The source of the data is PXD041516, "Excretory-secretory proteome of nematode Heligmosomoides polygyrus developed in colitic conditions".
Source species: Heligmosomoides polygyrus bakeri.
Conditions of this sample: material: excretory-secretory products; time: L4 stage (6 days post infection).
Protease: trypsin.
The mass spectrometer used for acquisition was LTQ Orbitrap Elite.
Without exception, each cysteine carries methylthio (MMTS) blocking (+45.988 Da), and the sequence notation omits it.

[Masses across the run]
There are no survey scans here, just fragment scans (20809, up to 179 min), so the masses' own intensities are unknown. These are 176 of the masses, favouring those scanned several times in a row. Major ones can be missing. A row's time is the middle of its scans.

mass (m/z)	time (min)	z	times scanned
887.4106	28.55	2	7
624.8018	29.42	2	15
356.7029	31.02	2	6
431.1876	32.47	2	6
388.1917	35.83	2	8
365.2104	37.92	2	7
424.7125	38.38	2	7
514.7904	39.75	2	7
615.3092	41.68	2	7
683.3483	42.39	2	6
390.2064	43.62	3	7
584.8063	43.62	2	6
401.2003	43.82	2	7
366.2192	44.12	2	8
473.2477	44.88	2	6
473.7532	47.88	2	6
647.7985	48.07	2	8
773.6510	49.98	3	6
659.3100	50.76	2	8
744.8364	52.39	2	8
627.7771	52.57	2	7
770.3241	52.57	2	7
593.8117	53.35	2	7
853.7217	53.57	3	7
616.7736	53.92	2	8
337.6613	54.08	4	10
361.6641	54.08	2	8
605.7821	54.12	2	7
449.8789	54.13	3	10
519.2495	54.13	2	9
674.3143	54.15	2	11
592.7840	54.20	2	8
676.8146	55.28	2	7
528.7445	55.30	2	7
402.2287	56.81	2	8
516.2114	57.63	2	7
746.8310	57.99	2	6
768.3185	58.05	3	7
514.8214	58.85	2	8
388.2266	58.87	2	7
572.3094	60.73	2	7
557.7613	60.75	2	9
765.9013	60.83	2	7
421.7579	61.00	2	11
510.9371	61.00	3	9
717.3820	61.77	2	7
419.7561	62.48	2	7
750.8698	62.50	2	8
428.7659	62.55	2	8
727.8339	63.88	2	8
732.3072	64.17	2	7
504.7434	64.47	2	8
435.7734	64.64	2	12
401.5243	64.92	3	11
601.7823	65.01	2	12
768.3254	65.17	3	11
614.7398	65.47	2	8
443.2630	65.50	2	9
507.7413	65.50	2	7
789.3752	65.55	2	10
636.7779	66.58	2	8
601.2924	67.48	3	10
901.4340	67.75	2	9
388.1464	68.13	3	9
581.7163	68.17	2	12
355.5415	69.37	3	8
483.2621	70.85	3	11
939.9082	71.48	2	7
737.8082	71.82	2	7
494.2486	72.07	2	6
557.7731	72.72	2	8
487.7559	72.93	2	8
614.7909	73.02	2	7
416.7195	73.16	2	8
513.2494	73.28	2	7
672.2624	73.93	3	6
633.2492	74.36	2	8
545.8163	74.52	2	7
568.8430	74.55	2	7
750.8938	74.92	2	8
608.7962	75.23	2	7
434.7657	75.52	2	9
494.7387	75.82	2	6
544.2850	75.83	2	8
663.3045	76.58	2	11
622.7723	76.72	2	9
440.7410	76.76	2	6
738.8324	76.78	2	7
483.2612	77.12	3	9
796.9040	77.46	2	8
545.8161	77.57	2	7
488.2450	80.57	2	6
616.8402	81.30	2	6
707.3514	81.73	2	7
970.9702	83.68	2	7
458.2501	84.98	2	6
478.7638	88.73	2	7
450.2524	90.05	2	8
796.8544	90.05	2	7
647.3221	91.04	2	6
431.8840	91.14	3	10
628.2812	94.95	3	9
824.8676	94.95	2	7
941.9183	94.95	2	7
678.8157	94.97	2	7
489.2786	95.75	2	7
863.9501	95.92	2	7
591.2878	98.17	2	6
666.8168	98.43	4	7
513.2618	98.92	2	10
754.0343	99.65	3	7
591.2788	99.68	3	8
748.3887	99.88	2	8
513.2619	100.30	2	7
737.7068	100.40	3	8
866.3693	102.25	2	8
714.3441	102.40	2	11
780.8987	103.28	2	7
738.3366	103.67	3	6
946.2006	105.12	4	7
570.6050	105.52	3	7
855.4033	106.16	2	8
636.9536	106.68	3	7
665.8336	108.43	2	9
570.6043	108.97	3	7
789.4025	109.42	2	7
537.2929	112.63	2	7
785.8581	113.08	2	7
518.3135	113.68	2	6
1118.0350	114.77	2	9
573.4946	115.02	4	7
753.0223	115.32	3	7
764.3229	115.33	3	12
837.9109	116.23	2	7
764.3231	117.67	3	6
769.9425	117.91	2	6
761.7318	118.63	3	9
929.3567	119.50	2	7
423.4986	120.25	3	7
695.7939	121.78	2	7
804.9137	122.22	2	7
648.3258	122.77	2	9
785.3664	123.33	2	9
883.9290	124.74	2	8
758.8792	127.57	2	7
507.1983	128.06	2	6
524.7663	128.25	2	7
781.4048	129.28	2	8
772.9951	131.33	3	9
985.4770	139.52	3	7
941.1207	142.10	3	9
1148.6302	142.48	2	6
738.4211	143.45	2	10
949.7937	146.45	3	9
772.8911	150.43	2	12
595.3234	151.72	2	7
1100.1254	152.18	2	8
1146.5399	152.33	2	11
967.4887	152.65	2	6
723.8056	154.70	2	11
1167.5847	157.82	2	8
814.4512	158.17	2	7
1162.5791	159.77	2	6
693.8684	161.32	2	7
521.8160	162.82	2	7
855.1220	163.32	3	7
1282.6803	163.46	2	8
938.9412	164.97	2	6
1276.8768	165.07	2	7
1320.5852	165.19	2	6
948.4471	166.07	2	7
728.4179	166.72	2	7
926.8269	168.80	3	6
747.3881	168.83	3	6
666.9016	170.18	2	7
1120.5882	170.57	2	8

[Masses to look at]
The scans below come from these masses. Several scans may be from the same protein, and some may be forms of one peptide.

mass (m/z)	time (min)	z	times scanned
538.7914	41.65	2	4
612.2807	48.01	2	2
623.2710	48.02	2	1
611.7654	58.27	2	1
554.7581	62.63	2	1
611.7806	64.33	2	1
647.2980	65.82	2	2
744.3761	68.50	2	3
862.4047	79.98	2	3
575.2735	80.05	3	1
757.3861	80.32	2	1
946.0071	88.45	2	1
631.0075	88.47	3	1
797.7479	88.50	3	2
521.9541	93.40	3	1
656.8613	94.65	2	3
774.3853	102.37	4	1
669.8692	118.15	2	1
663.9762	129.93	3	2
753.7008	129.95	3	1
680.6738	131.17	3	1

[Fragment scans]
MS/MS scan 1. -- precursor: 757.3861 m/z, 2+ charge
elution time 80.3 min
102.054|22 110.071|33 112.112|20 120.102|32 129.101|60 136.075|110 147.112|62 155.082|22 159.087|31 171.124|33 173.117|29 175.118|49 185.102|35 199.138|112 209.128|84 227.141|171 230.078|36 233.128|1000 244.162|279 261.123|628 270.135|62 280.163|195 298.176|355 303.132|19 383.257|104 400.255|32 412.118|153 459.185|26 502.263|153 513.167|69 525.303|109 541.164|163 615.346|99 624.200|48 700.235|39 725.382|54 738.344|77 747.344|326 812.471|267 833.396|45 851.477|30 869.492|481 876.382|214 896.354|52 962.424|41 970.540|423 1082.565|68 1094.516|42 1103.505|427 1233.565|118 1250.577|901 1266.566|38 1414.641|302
Peaks accounted for: 1103.51 = y9, 298.18 = b3, 747.34 = y6, 876.38 = y7, 280.16 = b3-18, 227.14 = b2, 525.30 = b5, 209.13 = b2-18, 175.12 = y1, 459.19 = internal NNET, 102.05 = imm(E), 112.11 = a1
Suggested sequence: [+26.0157]-LSAINLENNETNR
ID confidence: high
Protein: Fructose-bisphosphate aldolase (HPBE_LOCUS19354, A0A3P8F538)

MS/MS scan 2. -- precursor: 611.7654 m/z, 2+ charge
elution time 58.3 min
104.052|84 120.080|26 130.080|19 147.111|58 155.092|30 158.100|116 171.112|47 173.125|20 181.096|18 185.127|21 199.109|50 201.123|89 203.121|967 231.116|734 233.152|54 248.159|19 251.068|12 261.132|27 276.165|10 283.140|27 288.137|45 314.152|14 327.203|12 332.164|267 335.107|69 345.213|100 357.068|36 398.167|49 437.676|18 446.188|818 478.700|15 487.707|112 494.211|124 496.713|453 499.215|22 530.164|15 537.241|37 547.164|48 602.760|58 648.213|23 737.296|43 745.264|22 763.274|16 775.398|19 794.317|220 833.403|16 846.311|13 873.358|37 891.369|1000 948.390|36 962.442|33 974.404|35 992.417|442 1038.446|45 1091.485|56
Peaks accounted for: 891.37 = y8, 203.12 = a2, 446.19 = y8(2+), 231.12 = b2, 496.71 = y9(2+), 992.42 = y9, 332.16 = b3, 794.32 = y7, 494.21 = y4, 487.71 = y9-18(2+), 345.21 = y3, 201.12 = internal VT, 104.05 = imm(M), 147.11 = y1, 602.76 = precursor-18(2+), 1091.49 = y10, 199.11 = internal TP, 398.17 = internal PGQD, 547.16 = internal PGQDC, 171.11 = internal TP-28, 737.30 = y6, 537.24 = y10-18(2+), 873.36 = y8-18, 974.40 = y9-18, 283.14 = internal PGQ, 248.16 = y2, 437.68 = y8-17(2+), 181.10 = internal TP-18, 314.15 = b3-18, 327.20 = y3-18
Suggested sequence: MVTPGQDCPTK
ID confidence: very high
Protein: Fructose-bisphosphate aldolase (HPBE_LOCUS19354, A0A3P8F538)

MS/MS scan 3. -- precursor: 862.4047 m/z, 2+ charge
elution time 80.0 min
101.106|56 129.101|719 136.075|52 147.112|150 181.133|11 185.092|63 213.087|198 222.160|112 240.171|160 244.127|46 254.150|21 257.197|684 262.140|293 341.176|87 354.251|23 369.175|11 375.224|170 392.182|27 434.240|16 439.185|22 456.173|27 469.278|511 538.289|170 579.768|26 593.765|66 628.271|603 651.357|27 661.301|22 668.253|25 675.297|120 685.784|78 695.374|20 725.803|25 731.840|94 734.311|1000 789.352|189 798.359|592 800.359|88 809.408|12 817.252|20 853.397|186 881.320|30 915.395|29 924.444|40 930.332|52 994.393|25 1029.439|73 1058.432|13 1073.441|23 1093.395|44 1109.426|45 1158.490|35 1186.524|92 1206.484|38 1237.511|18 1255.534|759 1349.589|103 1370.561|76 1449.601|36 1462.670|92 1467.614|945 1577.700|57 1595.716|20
Peaks accounted for: 734.31 = y12(2+), 1467.61 = y12, 1255.53 = y10, 129.10 = y1-18, 257.20 = b2, 628.27 = y10(2+), 798.36 = y13(2+), 469.28 = b4, 262.14 = y2, 213.09 = internal PD, 789.35 = b13(2+), 853.40 = precursor-18(2+), 375.22 = y3, 538.29 = y4, 240.17 = b2-17, 147.11 = y1, 675.30 = b11(2+), 1349.59 = b11, 731.84 = b12(2+), 1186.52 = b10, 1462.67 = b12, 685.78 = y11(2+), 1370.56 = y11, 1029.44 = y8, 593.77 = b10(2+), 185.09 = internal PD-28, 1577.70 = b13, 101.11 = a1, 136.08 = imm(Y), 244.13 = y2-18, 924.44 = b8, 1449.60 = y12-18, 1158.49 = y9, 915.40 = y7, 392.18 = internal YLD, 456.17 = internal DPEN, 668.25 = internal PDPEND, 725.80 = y12-17(2+), 354.25 = b3, 1073.44 = b9, 439.19 = internal PDPE, 1595.72 = y13, 695.37 = b6, 809.41 = b7
Suggested sequence: KKPDPENDCIYLDK
ID confidence: very high
Protein: TFIIIC_sub6 domain-containing protein (HPBE_LOCUS10155, A0A183FQV5)

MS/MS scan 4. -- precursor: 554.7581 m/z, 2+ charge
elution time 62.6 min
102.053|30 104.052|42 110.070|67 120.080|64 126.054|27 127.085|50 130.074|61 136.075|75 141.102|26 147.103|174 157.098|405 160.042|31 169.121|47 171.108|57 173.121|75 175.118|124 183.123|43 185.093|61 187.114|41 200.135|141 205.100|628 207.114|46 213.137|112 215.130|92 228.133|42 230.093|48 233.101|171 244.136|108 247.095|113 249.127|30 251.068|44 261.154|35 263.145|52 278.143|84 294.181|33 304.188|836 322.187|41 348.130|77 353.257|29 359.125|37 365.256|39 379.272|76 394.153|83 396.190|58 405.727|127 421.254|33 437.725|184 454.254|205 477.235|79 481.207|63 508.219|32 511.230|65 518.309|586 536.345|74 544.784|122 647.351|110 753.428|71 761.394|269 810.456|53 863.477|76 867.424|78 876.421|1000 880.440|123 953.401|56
Peaks accounted for: 876.42 = y7, 205.10 = a2, 518.31 = y4, 761.39 = y6, 175.12 = y1, 647.35 = y5, 120.08 = imm(F), 104.05 = imm(M), 322.19 = y2, 421.25 = y3
Suggested sequence: TMDNEPVFR
ID confidence: very high
Protein: GLOBIN domain-containing protein (HPBE_LOCUS23787, A0A183GM68)

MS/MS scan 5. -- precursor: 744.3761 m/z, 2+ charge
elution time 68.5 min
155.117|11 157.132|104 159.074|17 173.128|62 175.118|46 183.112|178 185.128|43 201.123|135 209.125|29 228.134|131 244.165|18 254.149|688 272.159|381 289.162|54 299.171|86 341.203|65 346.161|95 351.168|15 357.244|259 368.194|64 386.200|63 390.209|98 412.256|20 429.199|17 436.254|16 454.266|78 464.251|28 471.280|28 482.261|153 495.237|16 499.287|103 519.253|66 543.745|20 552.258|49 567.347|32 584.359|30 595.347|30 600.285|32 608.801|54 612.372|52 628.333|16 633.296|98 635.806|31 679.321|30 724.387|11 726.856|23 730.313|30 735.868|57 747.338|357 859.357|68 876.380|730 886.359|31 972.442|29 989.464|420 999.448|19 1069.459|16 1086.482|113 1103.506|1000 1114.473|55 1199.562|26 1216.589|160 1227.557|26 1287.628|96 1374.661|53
Compared with scan 1, this peptide measures about 26.02 Da lighter. Shared peaks include that scan's y1, y6, y7 and y9. Shifted by that mass: that scan's b2 to 201.12, b3 to 272.16, b5 to 499.29.
Peaks accounted for: 1103.51 = y9, 876.38 = y7, 254.15 = b3-18, 989.46 = y8, 272.16 = b3, 747.34 = y6, 183.11 = b2-18, 1216.59 = y10, 482.26 = b5-17, 201.12 = b2, 228.13 = internal IN, 1086.48 = y9-17, 157.13 = internal AI-28, 499.29 = b5, 390.21 = y3, 633.30 = y5, 1287.63 = y11, 299.17 = internal AIN, 859.36 = y7-17, 519.25 = y4, 173.13 = a2, 735.87 = precursor-17(2+), 608.80 = y10(2+), 289.16 = y2, 1374.66 = y12, 612.37 = b6, 552.26 = y9(2+), 175.12 = y1, 185.13 = internal AI, 600.29 = y10-17(2+), 635.81 = y11-17(2+), 595.35 = b6-17, 730.31 = y6-17, 679.32 = y12-17(2+), 972.44 = y8-17, 1199.56 = y10-17, 543.75 = y9-17(2+), 412.26 = internal AINL, 244.17 = a3, 495.24 = y8(2+), 724.39 = b7-17
Suggested sequence: LSAINLENNETNR
ID confidence: very high
Protein: Fructose-bisphosphate aldolase (HPBE_LOCUS19354, A0A3P8F538)

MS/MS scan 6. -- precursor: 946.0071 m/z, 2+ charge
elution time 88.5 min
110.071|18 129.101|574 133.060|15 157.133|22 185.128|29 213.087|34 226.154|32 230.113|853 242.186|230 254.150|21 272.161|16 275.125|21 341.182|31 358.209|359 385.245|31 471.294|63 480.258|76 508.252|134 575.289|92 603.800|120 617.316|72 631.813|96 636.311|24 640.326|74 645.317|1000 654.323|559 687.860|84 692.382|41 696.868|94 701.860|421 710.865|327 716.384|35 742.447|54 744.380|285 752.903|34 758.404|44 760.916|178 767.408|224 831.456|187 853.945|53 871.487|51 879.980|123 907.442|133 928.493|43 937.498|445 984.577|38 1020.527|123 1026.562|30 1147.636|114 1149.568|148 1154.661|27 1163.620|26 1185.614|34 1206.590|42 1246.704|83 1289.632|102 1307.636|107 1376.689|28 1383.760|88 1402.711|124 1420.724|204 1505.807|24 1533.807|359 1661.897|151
Peaks accounted for: 645.32 = b6, 230.11 = y2, 654.32 = b12(2+), 937.50 = precursor-17(2+), 701.86 = b13-18(2+), 1533.81 = b14, 358.21 = y3, 710.87 = b13(2+), 744.38 = b7, 242.19 = internal LK, 767.41 = b14(2+), 1420.72 = b13, 831.46 = b15(2+), 760.92 = y13(2+), 1661.90 = b15, 1149.57 = b10, 508.25 = b5, 907.44 = b8, 1402.71 = b13-18, 879.98 = b16(2+), 1020.53 = b9, 603.80 = b11(2+), 1147.64 = y10, 1307.64 = b12, 1289.63 = b12-18, 575.29 = b10(2+), 1383.76 = y12, 1246.70 = y11, 480.26 = a5, 617.32 = a6, 471.29 = y4, 742.45 = y7, 853.95 = y15(2+), 871.49 = y8, 758.40 = b14-18(2+), 1206.59 = b11, 692.38 = y12(2+), 984.58 = y9, 716.38 = a7, 213.09 = y2-17, 226.15 = internal KP, 385.25 = internal GTLL, 341.18 = y3-17, 185.13 = b2, 1505.81 = a14, 157.13 = a2, 254.15 = internal GTL-18, 275.13 = internal HH, 110.07 = imm(H), 272.16 = internal GTL, 133.06 = y1
Suggested sequence: ALADHHVYLEGTLLKPN
ID confidence: very high
Protein: Fructose-bisphosphate aldolase (HPBE_LOCUS19354, A0A3P8F538)

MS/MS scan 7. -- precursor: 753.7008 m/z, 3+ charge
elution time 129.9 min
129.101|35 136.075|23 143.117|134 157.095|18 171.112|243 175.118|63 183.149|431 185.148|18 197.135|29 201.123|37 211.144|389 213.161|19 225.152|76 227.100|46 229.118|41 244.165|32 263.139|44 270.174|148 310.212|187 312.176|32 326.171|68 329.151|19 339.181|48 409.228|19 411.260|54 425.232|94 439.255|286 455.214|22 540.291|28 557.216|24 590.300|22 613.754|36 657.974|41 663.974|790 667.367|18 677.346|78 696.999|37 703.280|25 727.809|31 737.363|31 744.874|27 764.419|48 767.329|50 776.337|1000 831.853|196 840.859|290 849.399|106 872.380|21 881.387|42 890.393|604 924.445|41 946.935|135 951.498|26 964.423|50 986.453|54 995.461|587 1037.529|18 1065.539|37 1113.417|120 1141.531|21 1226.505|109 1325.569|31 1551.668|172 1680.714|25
Peaks accounted for: 776.34 = y13(2+), 663.97 = y17(3+), 890.39 = y15(2+), 995.46 = y17(2+), 183.15 = internal PI-28, 211.14 = internal PI, 840.86 = y14(2+), 439.26 = internal PIVE, 171.11 = b2, 831.85 = y14-18(2+), 310.21 = internal LVP, 1551.67 = y13, 946.94 = y16(2+), 143.12 = a2, 1113.42 = y9, 1226.51 = y10, 849.40 = y7, 677.35 = y5, 326.17 = internal VEP, 175.12 = y1, 986.45 = y17-18(2+), 964.42 = y8, 767.33 = y13-18(2+), 339.18 = y5(2+), 881.39 = y15-18(2+), 229.12 = internal VE, 697.00 = y18(3+), 201.12 = internal VE-28, 613.75 = y10(2+), 312.18 = y2, 1325.57 = y11, 727.81 = y12(2+), 540.29 = y4, 703.28 = internal PEVLCD, 1680.71 = y14, 557.22 = y9(2+), 455.21 = internal VEPE, 213.16 = internal LV
Suggested sequence: GLVPIVEPEVLCDGDHDLHR
ID confidence: very high
Protein: Fructose-bisphosphate aldolase (HPBE_LOCUS19354, A0A3P8F538)

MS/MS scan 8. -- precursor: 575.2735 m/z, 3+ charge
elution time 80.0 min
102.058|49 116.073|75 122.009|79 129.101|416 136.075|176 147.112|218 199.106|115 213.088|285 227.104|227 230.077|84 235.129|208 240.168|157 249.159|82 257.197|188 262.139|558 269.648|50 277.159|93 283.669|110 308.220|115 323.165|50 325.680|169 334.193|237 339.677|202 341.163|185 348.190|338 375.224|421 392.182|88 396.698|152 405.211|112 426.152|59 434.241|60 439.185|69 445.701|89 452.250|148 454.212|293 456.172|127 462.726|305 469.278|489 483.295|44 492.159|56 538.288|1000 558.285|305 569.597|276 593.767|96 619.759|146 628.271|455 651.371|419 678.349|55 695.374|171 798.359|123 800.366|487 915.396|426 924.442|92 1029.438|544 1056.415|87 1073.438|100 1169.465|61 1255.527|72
Same neutral mass as scan 3, in a different charge state and at about the same time. The peaks in common include scan 3's y2, y3, y4, y7, y8, y10, y10(2+) and y13(2+).
Peaks accounted for: 538.29 = y4, 262.14 = y2, 1029.44 = y8, 469.28 = b4, 800.37 = y6, 628.27 = y10(2+), 915.40 = y7, 375.22 = y3, 651.37 = y5, 129.10 = b2(2+), 348.19 = b6(2+), 462.73 = b8(2+), 454.21 = b8-17(2+), 213.09 = internal PD, 569.60 = precursor-17(3+), 227.10 = internal PE, 147.11 = y1, 339.68 = b6-17(2+), 257.20 = b2, 136.08 = imm(Y), 695.37 = b6, 240.17 = b2-17, 396.70 = b7-17(2+), 452.25 = b4-17, 619.76 = y10-17(2+), 456.17 = internal DPEN, 798.36 = y13(2+), 199.11 = internal PE-28, 405.21 = b7(2+), 283.67 = b5(2+), 1073.44 = b9, 593.77 = b10(2+), 924.44 = b8, 392.18 = internal YLD, 1056.42 = b9-17, 230.08 = internal ND, 1255.53 = y10, 439.19 = internal PDPE, 426.15 = internal CIY, 492.16 = internal NDCI, 678.35 = b6-17, 269.65 = y4(2+)
Suggested sequence: KKPDPENDCIYLDK
ID confidence: very high
Protein: TFIIIC_sub6 domain-containing protein (HPBE_LOCUS10155, A0A183FQV5)

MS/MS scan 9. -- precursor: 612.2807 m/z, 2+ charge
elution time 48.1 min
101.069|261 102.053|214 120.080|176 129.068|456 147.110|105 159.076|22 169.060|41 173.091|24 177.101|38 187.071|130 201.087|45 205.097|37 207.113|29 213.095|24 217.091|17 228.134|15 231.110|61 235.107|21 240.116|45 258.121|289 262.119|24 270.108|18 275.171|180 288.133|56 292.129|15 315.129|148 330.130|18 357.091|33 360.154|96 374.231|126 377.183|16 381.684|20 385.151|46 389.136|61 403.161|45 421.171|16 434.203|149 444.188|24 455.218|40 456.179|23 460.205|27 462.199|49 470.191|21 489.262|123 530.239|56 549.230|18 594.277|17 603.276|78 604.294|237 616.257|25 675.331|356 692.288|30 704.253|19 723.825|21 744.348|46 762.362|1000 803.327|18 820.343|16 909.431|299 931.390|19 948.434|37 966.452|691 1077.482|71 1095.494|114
Peaks accounted for: 762.36 = y7, 966.45 = y9, 129.07 = b2, 675.33 = y6, 909.43 = y8, 101.07 = a2, 604.29 = y5, 102.05 = imm(E), 275.17 = y2, 120.08 = imm(F), 434.20 = a5, 315.13 = b4, 187.07 = internal EG, 489.26 = y4, 1095.49 = y10, 603.28 = precursor-18(2+), 1077.48 = y10-18, 462.20 = b5, 744.35 = y7-18, 201.09 = internal AE, 169.06 = internal EG-18, 455.22 = y8(2+), 177.10 = internal GF-28, 948.43 = y9-18, 205.10 = internal GF, 207.11 = internal FS-28, 444.19 = b5-18, 173.09 = internal AE-28, 159.08 = internal SA, 235.11 = internal FS, 381.68 = y7(2+), 549.23 = b6, 330.13 = internal DDV, 421.17 = internal EGFS, 228.13 = internal VQ, 292.13 = internal GFS
Suggested sequence: GAEGFSADDVQK
ID confidence: very high
Protein: GLOBIN domain-containing protein (HPBE_LOCUS23787, A0A183GM68)

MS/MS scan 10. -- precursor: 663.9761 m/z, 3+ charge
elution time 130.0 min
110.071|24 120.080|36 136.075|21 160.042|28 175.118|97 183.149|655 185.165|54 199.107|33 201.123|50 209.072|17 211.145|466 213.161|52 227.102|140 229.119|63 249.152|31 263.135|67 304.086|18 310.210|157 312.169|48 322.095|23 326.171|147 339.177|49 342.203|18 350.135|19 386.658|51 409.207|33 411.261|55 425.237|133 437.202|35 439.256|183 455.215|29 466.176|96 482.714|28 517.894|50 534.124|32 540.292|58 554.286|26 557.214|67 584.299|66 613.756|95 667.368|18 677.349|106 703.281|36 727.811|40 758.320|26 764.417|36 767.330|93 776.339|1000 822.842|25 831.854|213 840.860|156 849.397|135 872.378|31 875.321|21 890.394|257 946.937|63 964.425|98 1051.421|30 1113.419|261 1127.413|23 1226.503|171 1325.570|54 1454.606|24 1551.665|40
Relative to scan 7, the neutral mass is about 269.17 Da lighter. The peaks in common include scan 7's y10(2+), y11, y12(2+), y13, y13(2+), y14(2+), y15(2+) and y16(2+).
Peaks accounted for: 776.34 = y13(2+), 183.15 = a2, 211.15 = b2, 1113.42 = y9, 890.39 = y15(2+), 831.85 = y14-18(2+), 439.26 = b4, 1226.50 = y10, 310.21 = b3, 840.86 = y14(2+), 326.17 = internal VEP, 227.10 = internal EP, 849.40 = y7, 677.35 = y5, 964.43 = y8, 175.12 = y1, 613.76 = y10(2+), 767.33 = y13-18(2+), 557.21 = y9(2+), 229.12 = internal VE, 946.94 = y16(2+), 540.29 = y4, 411.26 = a4, 1325.57 = y11, 185.17 = internal IV-28, 213.16 = internal IV, 201.12 = internal VE-28, 339.18 = y5(2+), 727.81 = y12(2+), 1551.67 = y13, 703.28 = internal PEVLCD, 764.42 = b7, 199.11 = internal EP-28, 455.22 = internal VEPE, 482.71 = y8(2+), 110.07 = imm(H), 1454.61 = y12, 342.20 = internal IVE
Suggested sequence: PIVEPEVLCDGDHDLHR
ID confidence: very high
Protein: Fructose-bisphosphate aldolase (HPBE_LOCUS19354, A0A3P8F538)

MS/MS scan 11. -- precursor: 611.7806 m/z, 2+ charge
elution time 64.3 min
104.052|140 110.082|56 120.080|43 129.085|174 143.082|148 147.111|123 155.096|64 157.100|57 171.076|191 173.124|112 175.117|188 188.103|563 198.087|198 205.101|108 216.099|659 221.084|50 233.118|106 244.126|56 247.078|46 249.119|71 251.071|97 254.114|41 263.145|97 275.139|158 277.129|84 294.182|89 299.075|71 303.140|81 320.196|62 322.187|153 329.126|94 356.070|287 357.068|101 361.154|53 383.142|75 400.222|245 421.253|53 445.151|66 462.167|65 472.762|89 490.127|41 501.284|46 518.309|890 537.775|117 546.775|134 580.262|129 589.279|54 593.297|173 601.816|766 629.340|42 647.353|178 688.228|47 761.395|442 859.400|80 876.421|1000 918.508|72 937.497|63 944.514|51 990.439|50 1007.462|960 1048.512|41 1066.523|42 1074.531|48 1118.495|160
Compared with scan 4, this peptide measures about 114.05 Da heavier. Recurring here: that scan's y1, y2, y3, y4, y5, y6 and y7.
Peaks accounted for: 876.42 = y7, 1007.46 = y8, 518.31 = y4, 216.10 = b2, 188.10 = a2, 761.40 = y6, 198.09 = b2-18, 175.12 = y1, 647.35 = y5, 322.19 = y2, 104.05 = imm(M), 329.13 = b3-18, 859.40 = y7-17, 462.17 = b4, 421.25 = y3, 990.44 = y8-17, 688.23 = b6-17, 501.28 = y4-17, 120.08 = imm(F), 629.34 = y5-18
Suggested sequence: NTMDNEPVFR
ID confidence: very high
Protein: GLOBIN domain-containing protein (HPBE_LOCUS23787, A0A183GM68)

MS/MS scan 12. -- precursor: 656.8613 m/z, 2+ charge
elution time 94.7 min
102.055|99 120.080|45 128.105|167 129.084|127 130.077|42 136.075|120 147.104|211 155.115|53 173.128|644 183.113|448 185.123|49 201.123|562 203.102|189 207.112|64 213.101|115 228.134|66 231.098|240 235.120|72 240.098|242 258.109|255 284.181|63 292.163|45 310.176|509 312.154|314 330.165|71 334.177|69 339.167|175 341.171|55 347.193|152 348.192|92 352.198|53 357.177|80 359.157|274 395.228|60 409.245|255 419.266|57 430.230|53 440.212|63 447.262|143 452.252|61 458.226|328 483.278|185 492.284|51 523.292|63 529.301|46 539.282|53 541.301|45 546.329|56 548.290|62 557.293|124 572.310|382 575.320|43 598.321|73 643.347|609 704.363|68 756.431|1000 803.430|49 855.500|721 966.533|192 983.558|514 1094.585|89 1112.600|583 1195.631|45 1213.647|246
Peaks accounted for: 756.43 = y6, 855.50 = y7, 173.13 = a2, 643.35 = y5, 1112.60 = y9, 201.12 = b2, 983.56 = y8, 310.18 = y2, 183.11 = b2-18, 572.31 = y4, 458.23 = b4, 312.15 = b3-18, 359.16 = internal TEQ, 409.25 = y3, 258.11 = internal EQ, 1213.65 = y10, 240.10 = internal EQ-18, 231.10 = internal TE, 966.53 = y8-17, 203.10 = internal TE-28, 339.17 = internal EQV-18, 447.26 = internal VLAY, 557.29 = b5, 136.08 = imm(Y), 102.06 = imm(E), 348.19 = internal LAY, 1094.59 = y9-18, 357.18 = internal EQV, 598.32 = y10-18(2+), 330.17 = b3, 334.18 = internal AYV, 228.13 = internal QV, 440.21 = b4-18, 548.29 = y9-17(2+), 539.28 = b5-18, 430.23 = a4, 492.28 = y8(2+), 529.30 = a5, 1195.63 = y10-18
Suggested sequence: VTEQVLAYVYK
ID confidence: very high
Protein: Fructose-bisphosphate aldolase (HPBE_LOCUS19354, A0A3P8F538)

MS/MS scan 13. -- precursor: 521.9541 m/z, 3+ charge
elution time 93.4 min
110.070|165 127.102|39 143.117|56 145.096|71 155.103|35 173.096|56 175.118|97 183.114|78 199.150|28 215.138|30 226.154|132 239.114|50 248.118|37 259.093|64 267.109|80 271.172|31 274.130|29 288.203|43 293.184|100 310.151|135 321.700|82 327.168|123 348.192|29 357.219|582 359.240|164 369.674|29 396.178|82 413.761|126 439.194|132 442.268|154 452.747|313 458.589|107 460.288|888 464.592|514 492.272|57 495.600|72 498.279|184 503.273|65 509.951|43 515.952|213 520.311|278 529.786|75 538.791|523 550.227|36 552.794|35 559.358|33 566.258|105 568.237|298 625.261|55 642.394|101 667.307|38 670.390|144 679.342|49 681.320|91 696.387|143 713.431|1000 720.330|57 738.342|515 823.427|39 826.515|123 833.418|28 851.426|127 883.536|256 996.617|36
Peaks accounted for: 713.43 = y7, 460.29 = y4, 357.22 = y7(2+), 738.34 = b7, 464.59 = y13(3+), 568.24 = b5, 883.54 = y9, 515.95 = precursor-18(3+), 498.28 = y14(3+), 110.07 = imm(H), 359.24 = y3, 442.27 = y9(2+), 696.39 = y13(2+), 310.15 = b3, 439.19 = b4, 851.43 = b8, 413.76 = y8(2+), 826.52 = y8, 642.39 = y6, 175.12 = y1, 681.32 = b6, 321.70 = y6(2+), 267.11 = internal HE, 183.11 = internal T[-18.0106]V, 145.10 = a2, 259.09 = internal EE, 720.33 = b7-18, 239.11 = internal TH, 288.20 = y2, 823.43 = a8, 550.23 = b5-18, 996.62 = y10, 559.36 = y5, 369.67 = b7(2+), 833.42 = b8-18
Suggested sequence: ATHEEIGLAT[-18.0106]VTALR
ID confidence: high
Protein: Fructose-bisphosphate aldolase (HPBE_LOCUS19354, A0A3P8F538)

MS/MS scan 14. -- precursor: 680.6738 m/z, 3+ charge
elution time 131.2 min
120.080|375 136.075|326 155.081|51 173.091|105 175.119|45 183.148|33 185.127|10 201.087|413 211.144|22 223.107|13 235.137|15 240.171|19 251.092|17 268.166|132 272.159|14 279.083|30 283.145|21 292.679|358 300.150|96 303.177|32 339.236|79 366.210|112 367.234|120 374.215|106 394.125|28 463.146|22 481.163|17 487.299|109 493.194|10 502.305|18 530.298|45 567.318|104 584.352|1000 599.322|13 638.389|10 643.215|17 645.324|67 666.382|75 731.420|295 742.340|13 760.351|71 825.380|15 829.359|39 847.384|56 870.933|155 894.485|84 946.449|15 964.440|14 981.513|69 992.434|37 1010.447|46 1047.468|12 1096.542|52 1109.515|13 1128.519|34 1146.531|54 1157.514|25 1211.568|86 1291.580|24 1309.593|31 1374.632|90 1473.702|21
Peaks accounted for: 584.35 = y5, 201.09 = b2, 120.08 = imm(F), 292.68 = y5(2+), 136.08 = imm(Y), 731.42 = y6, 870.93 = y15(2+), 268.17 = internal PGL, 367.23 = internal VPGL, 366.21 = y6(2+), 487.30 = y4, 374.22 = y3, 173.09 = a2, 567.32 = b6, 1374.63 = y11, 1211.57 = y10, 894.49 = y7, 666.38 = b7, 981.51 = y8, 645.32 = internal PGLVYD, 1146.53 = b11, 1096.54 = y9, 155.08 = internal PG, 530.30 = internal PGLVY, 175.12 = y1, 1128.52 = b11-18, 183.15 = internal PL-28, 303.18 = y2, 1309.59 = b12, 394.13 = internal YDD, 1291.58 = b12-18, 211.14 = internal PL, 1473.70 = y12, 272.16 = a3, 185.13 = internal LA, 493.19 = internal VYDD, 638.39 = a7
Suggested sequence: AEVPGLVYDDSYFPLAQR
ID confidence: very high
Protein: TFIIIC_sub6 domain-containing protein (HPBE_LOCUS10155, A0A183FQV5)

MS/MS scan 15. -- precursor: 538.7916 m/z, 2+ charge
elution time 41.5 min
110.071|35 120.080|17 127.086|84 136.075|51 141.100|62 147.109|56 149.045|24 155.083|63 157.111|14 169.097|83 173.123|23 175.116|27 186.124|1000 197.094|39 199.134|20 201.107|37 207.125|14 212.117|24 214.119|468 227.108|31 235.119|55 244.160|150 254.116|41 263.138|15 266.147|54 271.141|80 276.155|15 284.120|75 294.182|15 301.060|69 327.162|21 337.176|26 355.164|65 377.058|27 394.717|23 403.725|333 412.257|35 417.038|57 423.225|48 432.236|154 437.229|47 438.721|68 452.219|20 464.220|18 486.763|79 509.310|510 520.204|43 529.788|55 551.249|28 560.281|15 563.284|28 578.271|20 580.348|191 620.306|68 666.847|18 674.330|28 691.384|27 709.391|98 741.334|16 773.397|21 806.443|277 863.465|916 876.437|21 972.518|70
Peaks accounted for: 186.12 = a2, 863.47 = y9, 509.31 = y5, 214.12 = b2, 403.73 = y8(2+), 806.44 = y8, 580.35 = y6, 432.24 = y9(2+), 709.39 = y7, 127.09 = internal GP-28, 169.10 = internal AP, 271.14 = b3, 355.16 = internal GPEA, 155.08 = internal GP, 529.79 = precursor-18(2+), 254.12 = b3-17, 197.09 = b2-17, 412.26 = y4, 563.28 = internal PEAPPA, 551.25 = b6-17, 691.38 = y7-18, 394.72 = y8-18(2+)
Suggested sequence: NVGPEAPPAPK
ID confidence: very high
Protein: Secreted protein (HPBE_LOCUS11368, A0A183FTH2)

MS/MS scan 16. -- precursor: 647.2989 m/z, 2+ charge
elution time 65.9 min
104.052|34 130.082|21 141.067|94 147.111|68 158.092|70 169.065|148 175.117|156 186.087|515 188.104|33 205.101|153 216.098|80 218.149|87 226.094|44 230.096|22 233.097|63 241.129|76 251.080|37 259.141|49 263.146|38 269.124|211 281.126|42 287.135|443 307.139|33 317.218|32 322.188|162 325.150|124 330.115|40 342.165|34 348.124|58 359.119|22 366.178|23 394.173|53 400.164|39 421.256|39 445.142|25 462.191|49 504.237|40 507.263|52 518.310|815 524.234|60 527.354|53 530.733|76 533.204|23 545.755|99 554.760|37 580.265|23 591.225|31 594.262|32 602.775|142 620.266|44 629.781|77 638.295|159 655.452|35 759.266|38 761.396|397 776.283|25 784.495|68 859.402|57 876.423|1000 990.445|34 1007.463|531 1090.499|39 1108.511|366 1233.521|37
Against scan 11, the neutral mass is about 71.04 Da heavier. Shared peaks include that scan's y1, y2, y3, y4, y6, y7 and y8. Shifted by that mass: scan 11's b2 to 287.14 (b3 here), b4 to 533.20 (b5 here).
Peaks accounted for: 876.42 = y7, 518.31 = y4, 1007.46 = y8, 186.09 = b2, 287.14 = b3, 761.40 = y6, 1108.51 = y9, 269.12 = b3-18, 322.19 = y2, 638.30 = precursor-18(2+), 175.12 = y1, 205.10 = internal TM-28, 602.78 = y10-18(2+), 545.76 = y9-18(2+), 216.10 = internal NT, 158.09 = a2, 233.10 = internal TM, 348.12 = internal TMD, 859.40 = y7-17, 259.14 = a3, 504.24 = y8(2+), 421.26 = y3, 1090.50 = y9-18, 400.16 = b4-18, 759.27 = b7-17, 554.76 = y9(2+), 104.05 = imm(M), 990.45 = y8-17, 188.10 = internal NT-28, 776.28 = b7, 533.20 = b5, 359.12 = internal DNE
Suggested sequence: ANTMDNEPVFR
ID confidence: very high
Protein: GLOBIN domain-containing protein (HPBE_LOCUS23787, A0A183GM68)

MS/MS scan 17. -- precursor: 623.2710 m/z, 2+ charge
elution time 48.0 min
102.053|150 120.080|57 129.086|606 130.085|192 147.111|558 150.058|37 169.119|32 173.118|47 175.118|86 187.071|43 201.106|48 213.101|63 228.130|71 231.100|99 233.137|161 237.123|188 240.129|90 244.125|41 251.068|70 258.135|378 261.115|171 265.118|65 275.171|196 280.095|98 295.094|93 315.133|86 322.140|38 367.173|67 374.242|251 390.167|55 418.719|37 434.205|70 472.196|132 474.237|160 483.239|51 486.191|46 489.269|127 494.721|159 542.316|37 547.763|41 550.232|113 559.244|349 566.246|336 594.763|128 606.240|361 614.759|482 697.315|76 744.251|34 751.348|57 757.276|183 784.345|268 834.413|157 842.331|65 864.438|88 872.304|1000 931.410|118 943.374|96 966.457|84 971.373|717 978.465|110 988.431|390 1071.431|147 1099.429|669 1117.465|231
Against scan 9, this peptide measures about 21.98 Da heavier. Recurring here: that scan's b4, y2 and y4. Moved by the same mass: scan 9's y6 to 697.32, y7 to 784.35, y8 to 931.41, y9 to 988.43, y10 to 1117.47.
Peaks accounted for: 872.30 = b9, 971.37 = b10, 1099.43 = b11, 147.11 = y1, 614.76 = precursor-17(2+), 988.43 = y9, 559.24 = y10(2+), 784.35 = y7, 374.24 = y3, 1117.47 = y10, 275.17 = y2, 130.09 = y1-17, 757.28 = b8, 494.72 = y9(2+), 1071.43 = a11, 594.76 = y11(2+), 489.27 = y4, 931.41 = y8, 550.23 = y10-18(2+), 943.37 = a10, 315.13 = b4, 697.32 = y6, 120.08 = imm(F), 187.07 = internal EG
Suggested sequence: GAEGFSADDVQK + a sodium ion in place of a proton (+21.982 Da) (site open)
ID confidence: high
Protein: GLOBIN domain-containing protein (HPBE_LOCUS23787, A0A183GM68)

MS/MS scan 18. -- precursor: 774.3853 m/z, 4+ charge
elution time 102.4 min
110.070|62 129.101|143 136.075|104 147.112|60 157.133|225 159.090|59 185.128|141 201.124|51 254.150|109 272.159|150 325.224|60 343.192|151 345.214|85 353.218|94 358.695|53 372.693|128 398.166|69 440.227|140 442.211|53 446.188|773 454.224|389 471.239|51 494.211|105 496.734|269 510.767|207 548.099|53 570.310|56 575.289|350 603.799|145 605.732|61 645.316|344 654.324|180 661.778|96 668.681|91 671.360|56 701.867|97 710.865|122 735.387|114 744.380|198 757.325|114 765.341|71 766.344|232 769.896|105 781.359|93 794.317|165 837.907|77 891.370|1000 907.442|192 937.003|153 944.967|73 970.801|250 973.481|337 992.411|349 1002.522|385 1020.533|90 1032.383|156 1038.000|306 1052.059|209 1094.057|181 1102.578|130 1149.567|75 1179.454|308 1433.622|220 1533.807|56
Compared with scan 6, this peptide measures about 1203.51 Da heavier. Recurring here: that scan's b8, b9, b10, b10(2+), b11(2+), b12(2+), b13(2+) and b14. Shifted by that mass: that scan's y2 to 1433.62 (y13 here).
Peaks accounted for: 891.37 = y8, 446.19 = y8(2+), 454.22 = b8(2+), 1002.52 = b18(2+), 575.29 = b10(2+), 992.41 = y9, 645.32 = b6, 973.48 = y18(2+), 1038.00 = y19(2+), 970.80 = y26(3+), 157.13 = a2, 1433.62 = y13, 1052.06 = b19(2+), 510.77 = b9(2+), 744.38 = b7, 907.44 = b8, 1094.06 = b20-17(2+), 654.32 = b12(2+), 794.32 = y7, 937.00 = b17(2+), 272.16 = internal GTL, 603.80 = b11(2+), 129.10 = y1-18, 185.13 = b2, 1102.58 = b20(2+), 372.69 = b7(2+), 710.87 = b13(2+), 735.39 = b20(3+), 254.15 = internal GTL-18, 494.21 = y4, 136.08 = imm(Y), 701.87 = b13-18(2+), 781.36 = y14(2+), 668.68 = b18(3+), 1020.53 = b9, 345.21 = y3, 837.91 = y15(2+), 1149.57 = b10, 944.97 = y17(2+), 398.17 = internal PGQD, 110.07 = imm(H), 147.11 = y1, 1533.81 = b14, 442.21 = internal PNMV, 201.12 = internal VT, 471.24 = internal KPNM
Suggested sequence: ALADHHVYLEGTLLKPNMVTPGQDCPTK
ID confidence: very high
Protein: Fructose-bisphosphate aldolase (HPBE_LOCUS19354, A0A3P8F538)

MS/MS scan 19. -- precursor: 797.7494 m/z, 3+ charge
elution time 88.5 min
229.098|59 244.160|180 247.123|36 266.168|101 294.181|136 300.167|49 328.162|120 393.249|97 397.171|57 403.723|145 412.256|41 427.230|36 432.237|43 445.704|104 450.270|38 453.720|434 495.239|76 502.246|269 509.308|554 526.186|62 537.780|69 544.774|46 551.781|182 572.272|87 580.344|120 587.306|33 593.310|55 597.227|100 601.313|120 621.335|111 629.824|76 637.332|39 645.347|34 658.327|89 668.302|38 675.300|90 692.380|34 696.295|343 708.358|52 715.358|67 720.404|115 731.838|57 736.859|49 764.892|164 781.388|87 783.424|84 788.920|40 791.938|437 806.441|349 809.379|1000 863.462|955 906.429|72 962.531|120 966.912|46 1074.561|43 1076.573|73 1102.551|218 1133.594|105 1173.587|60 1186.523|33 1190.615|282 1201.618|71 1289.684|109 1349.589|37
Relative to scan 15, this peptide measures about 1314.66 Da heavier. Shared peaks include scan 15's y4, y5, y6, y8, y8(2+), y9 and y9(2+).
Peaks accounted for: 809.38 = b8, 863.46 = y9, 509.31 = y5, 791.94 = y17(2+), 453.72 = b9(2+), 806.44 = y8, 696.30 = b7, 1190.62 = y13, 502.25 = b10(2+), 1102.55 = b11, 551.78 = b11(2+), 764.89 = b16(2+), 403.72 = y8(2+), 294.18 = internal PPV, 962.53 = y10, 328.16 = internal VGGN, 580.34 = y6, 601.31 = b12(2+), 1289.68 = y14, 1133.59 = y12, 597.23 = b6, 393.25 = internal PPVV, 781.39 = a8, 783.42 = y17-17(2+), 629.82 = b13(2+), 1076.57 = y11, 906.43 = b9, 1201.62 = b12, 715.36 = b15(2+), 526.19 = b5, 1173.59 = y13-17, 1074.56 = a11, 432.24 = y9(2+), 412.26 = y4, 668.30 = a7, 450.27 = internal PPVVG, 645.35 = y14(2+)
Suggested sequence: GDSHEAVLPPVVGGNVGPEAPPAPK
ID confidence: very high
Protein: Secreted protein (HPBE_LOCUS11368, A0A183FTH2)

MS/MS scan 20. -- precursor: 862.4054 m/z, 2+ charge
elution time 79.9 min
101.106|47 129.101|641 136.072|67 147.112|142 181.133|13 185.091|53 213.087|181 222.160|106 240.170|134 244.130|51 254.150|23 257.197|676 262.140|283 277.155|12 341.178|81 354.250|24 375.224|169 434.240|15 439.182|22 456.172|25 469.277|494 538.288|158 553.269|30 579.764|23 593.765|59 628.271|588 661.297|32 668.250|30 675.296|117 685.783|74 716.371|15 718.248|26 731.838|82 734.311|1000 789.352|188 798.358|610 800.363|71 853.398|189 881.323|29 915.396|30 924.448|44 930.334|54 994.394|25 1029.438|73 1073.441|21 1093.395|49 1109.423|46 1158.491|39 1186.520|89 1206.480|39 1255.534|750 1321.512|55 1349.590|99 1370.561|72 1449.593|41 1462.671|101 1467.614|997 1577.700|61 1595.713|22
Same precursor as scan 3 and at about the same time. The peaks in common include that scan's y10, y10(2+), y11, y11(2+), y12, y12(2+), y13 and y13(2+).
Peaks accounted for: 734.31 = y12(2+), 1467.61 = y12, 1255.53 = y10, 257.20 = b2, 129.10 = y1-18, 798.36 = y13(2+), 628.27 = y10(2+), 469.28 = b4, 262.14 = y2, 853.40 = precursor-18(2+), 789.35 = b13(2+), 213.09 = internal PD, 375.22 = y3, 538.29 = y4, 147.11 = y1, 240.17 = b2-17, 675.30 = b11(2+), 1462.67 = b12, 1349.59 = b11, 1186.52 = b10, 731.84 = b12(2+), 685.78 = y11(2+), 1029.44 = y8, 1370.56 = y11, 800.36 = y6, 1577.70 = b13, 593.77 = b10(2+), 185.09 = internal PD-28, 244.13 = y2-18, 101.11 = a1, 924.45 = b8, 1449.59 = y12-18, 1158.49 = y9, 668.25 = internal PDPEND, 915.40 = y7, 456.17 = internal DPEN, 354.25 = b3, 1595.71 = y13, 439.18 = internal PDPE, 1073.44 = b9, 277.16 = internal IY
Suggested sequence: KKPDPENDCIYLDK
ID confidence: very high
Protein: TFIIIC_sub6 domain-containing protein (HPBE_LOCUS10155, A0A183FQV5)

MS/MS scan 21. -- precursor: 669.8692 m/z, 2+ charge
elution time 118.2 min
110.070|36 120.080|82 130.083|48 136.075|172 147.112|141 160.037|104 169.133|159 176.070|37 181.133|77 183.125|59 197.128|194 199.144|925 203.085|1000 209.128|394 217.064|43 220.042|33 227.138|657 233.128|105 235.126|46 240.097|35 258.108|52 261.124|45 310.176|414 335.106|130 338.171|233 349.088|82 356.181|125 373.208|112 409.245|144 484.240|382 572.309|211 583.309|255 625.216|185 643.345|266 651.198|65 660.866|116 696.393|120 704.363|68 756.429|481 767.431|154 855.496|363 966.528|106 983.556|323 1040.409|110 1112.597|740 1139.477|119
Compared with scan 12, this peptide measures about 26.02 Da heavier. Recurring here: scan 12's y2, y3, y4, y5, y6, y7, y8 and y9. Moved by the same mass: scan 12's b2 to 227.14, b3 to 356.18, b4 to 484.24, b5 to 583.31.
Peaks accounted for: 199.14 = a2, 1112.60 = y9, 227.14 = b2, 756.43 = y6, 310.18 = y2, 209.13 = b2-18, 484.24 = b4, 855.50 = y7, 983.56 = y8, 643.35 = y5, 583.31 = b5, 338.17 = b3-18, 572.31 = y4, 136.08 = imm(Y), 767.43 = b7, 409.25 = y3, 147.11 = y1, 356.18 = b3, 696.39 = b6, 660.87 = precursor-18(2+), 966.53 = y8-17, 258.11 = internal EQ, 240.10 = internal EQ-18
Suggested sequence: [+26.0157]-VTEQVLAYVYK
ID confidence: high
Protein: Fructose-bisphosphate aldolase (HPBE_LOCUS19354, A0A3P8F538)

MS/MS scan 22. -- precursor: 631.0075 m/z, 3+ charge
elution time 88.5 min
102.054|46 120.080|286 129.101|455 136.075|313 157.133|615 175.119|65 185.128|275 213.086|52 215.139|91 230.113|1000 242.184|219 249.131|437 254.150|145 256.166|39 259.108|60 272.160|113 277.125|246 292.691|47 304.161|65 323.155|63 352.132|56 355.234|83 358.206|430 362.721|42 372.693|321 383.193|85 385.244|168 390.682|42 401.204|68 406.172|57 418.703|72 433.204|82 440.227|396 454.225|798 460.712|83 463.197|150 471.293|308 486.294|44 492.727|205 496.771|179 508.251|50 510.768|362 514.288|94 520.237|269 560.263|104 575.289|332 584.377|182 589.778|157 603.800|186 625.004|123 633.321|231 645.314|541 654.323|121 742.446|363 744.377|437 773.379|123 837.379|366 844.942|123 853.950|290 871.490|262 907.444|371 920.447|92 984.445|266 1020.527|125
The same neutral mass as scan 6, at another charge and at about the same time. Shared peaks include that scan's b11(2+), b12(2+), y2, y3, y4, y7, y8 and y15(2+).
Peaks accounted for: 230.11 = y2, 454.23 = b8(2+), 157.13 = a2, 645.31 = b6, 744.38 = b7, 358.21 = y3, 907.44 = b8, 742.45 = y7, 510.77 = b9(2+), 575.29 = b10(2+), 372.69 = b7(2+), 136.08 = imm(Y), 471.29 = y4, 853.95 = y15(2+), 185.13 = b2, 871.49 = y8, 603.80 = b11(2+), 584.38 = y5, 385.24 = internal GTLL, 254.15 = internal GTL-18, 1020.53 = b9, 625.00 = precursor-18(3+), 844.94 = y15-18(2+), 654.32 = b12(2+), 272.16 = internal GTL, 215.14 = internal TL, 401.20 = internal LEGT, 213.09 = y2-17, 508.25 = b5, 292.69 = y5(2+), 102.05 = imm(E), 362.72 = y7-18(2+), 256.17 = b3
Suggested sequence: ALADHHVYLEGTLLKPN
ID confidence: very high
Protein: Fructose-bisphosphate aldolase (HPBE_LOCUS19354, A0A3P8F538)

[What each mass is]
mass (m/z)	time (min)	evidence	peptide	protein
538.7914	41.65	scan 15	NVGPEAPPAPK	Secreted protein (A0A183FTH2)
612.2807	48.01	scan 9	GAEGFSADDVQK	GLOBIN domain-containing protein (A0A183GM68)
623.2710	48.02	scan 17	GAEGFSADDVQK and a sodium ion in place of a proton (+21.982 Da), position not fixed by the fragments	GLOBIN domain-containing protein (A0A183GM68)
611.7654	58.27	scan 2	MVTPGQDCPTK	Fructose-bisphosphate aldolase (A0A3P8F538)
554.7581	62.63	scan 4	TMDNEPVFR	GLOBIN domain-containing protein (A0A183GM68)
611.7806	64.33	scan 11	NTMDNEPVFR	GLOBIN domain-containing protein (A0A183GM68)
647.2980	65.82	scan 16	ANTMDNEPVFR	GLOBIN domain-containing protein (A0A183GM68)
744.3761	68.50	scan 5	LSAINLENNETNR	Fructose-bisphosphate aldolase (A0A3P8F538)
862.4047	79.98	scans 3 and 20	KKPDPENDCIYLDK	TFIIIC_sub6 domain-containing protein (A0A183FQV5)
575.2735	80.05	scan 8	KKPDPENDCIYLDK	TFIIIC_sub6 domain-containing protein (A0A183FQV5)
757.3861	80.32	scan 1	[+26.0157]-LSAINLENNETNR	Fructose-bisphosphate aldolase (A0A3P8F538)
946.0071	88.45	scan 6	ALADHHVYLEGTLLKPN	Fructose-bisphosphate aldolase (A0A3P8F538)
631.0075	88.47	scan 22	ALADHHVYLEGTLLKPN	Fructose-bisphosphate aldolase (A0A3P8F538)
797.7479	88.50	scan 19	GDSHEAVLPPVVGGNVGPEAPPAPK	Secreted protein (A0A183FTH2)
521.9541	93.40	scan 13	ATHEEIGLAT[-18.0106]VTALR	Fructose-bisphosphate aldolase (A0A3P8F538)
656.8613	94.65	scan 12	VTEQVLAYVYK	Fructose-bisphosphate aldolase (A0A3P8F538)
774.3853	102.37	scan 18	ALADHHVYLEGTLLKPNMVTPGQDCPTK	Fructose-bisphosphate aldolase (A0A3P8F538)
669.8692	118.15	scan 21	[+26.0157]-VTEQVLAYVYK	Fructose-bisphosphate aldolase (A0A3P8F538)
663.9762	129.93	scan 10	PIVEPEVLCDGDHDLHR	Fructose-bisphosphate aldolase (A0A3P8F538)
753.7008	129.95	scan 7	GLVPIVEPEVLCDGDHDLHR	Fructose-bisphosphate aldolase (A0A3P8F538)
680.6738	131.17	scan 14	AEVPGLVYDDSYFPLAQR	TFIIIC_sub6 domain-containing protein (A0A183FQV5)

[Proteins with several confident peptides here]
- Scans 1, 2, 5, 6, 7, 10, 12, 13, 18, 21 and 22: 8 peptides of Fructose-bisphosphate aldolase (HPBE_LOCUS19354, A0A3P8F538). These scans cover residues 48-60, 160-179 and 183-236 of its 341 residues.
- Scans 3, 8, 14 and 20: 2 peptides of TFIIIC_sub6 domain-containing protein (HPBE_LOCUS10155, A0A183FQV5). These scans cover residues 74-91 and 97-110 of its 228 residues.
- Scans 4, 9, 11, 16 and 17: 4 peptides of GLOBIN domain-containing protein (HPBE_LOCUS23787, A0A183GM68). These scans cover residues 45-56 and 75-85 of its 153 residues.
- Scans 15 and 19: 2 peptides of Secreted protein (HPBE_LOCUS11368, A0A183FTH2). These scans cover residues 45-69 of its 75 residues.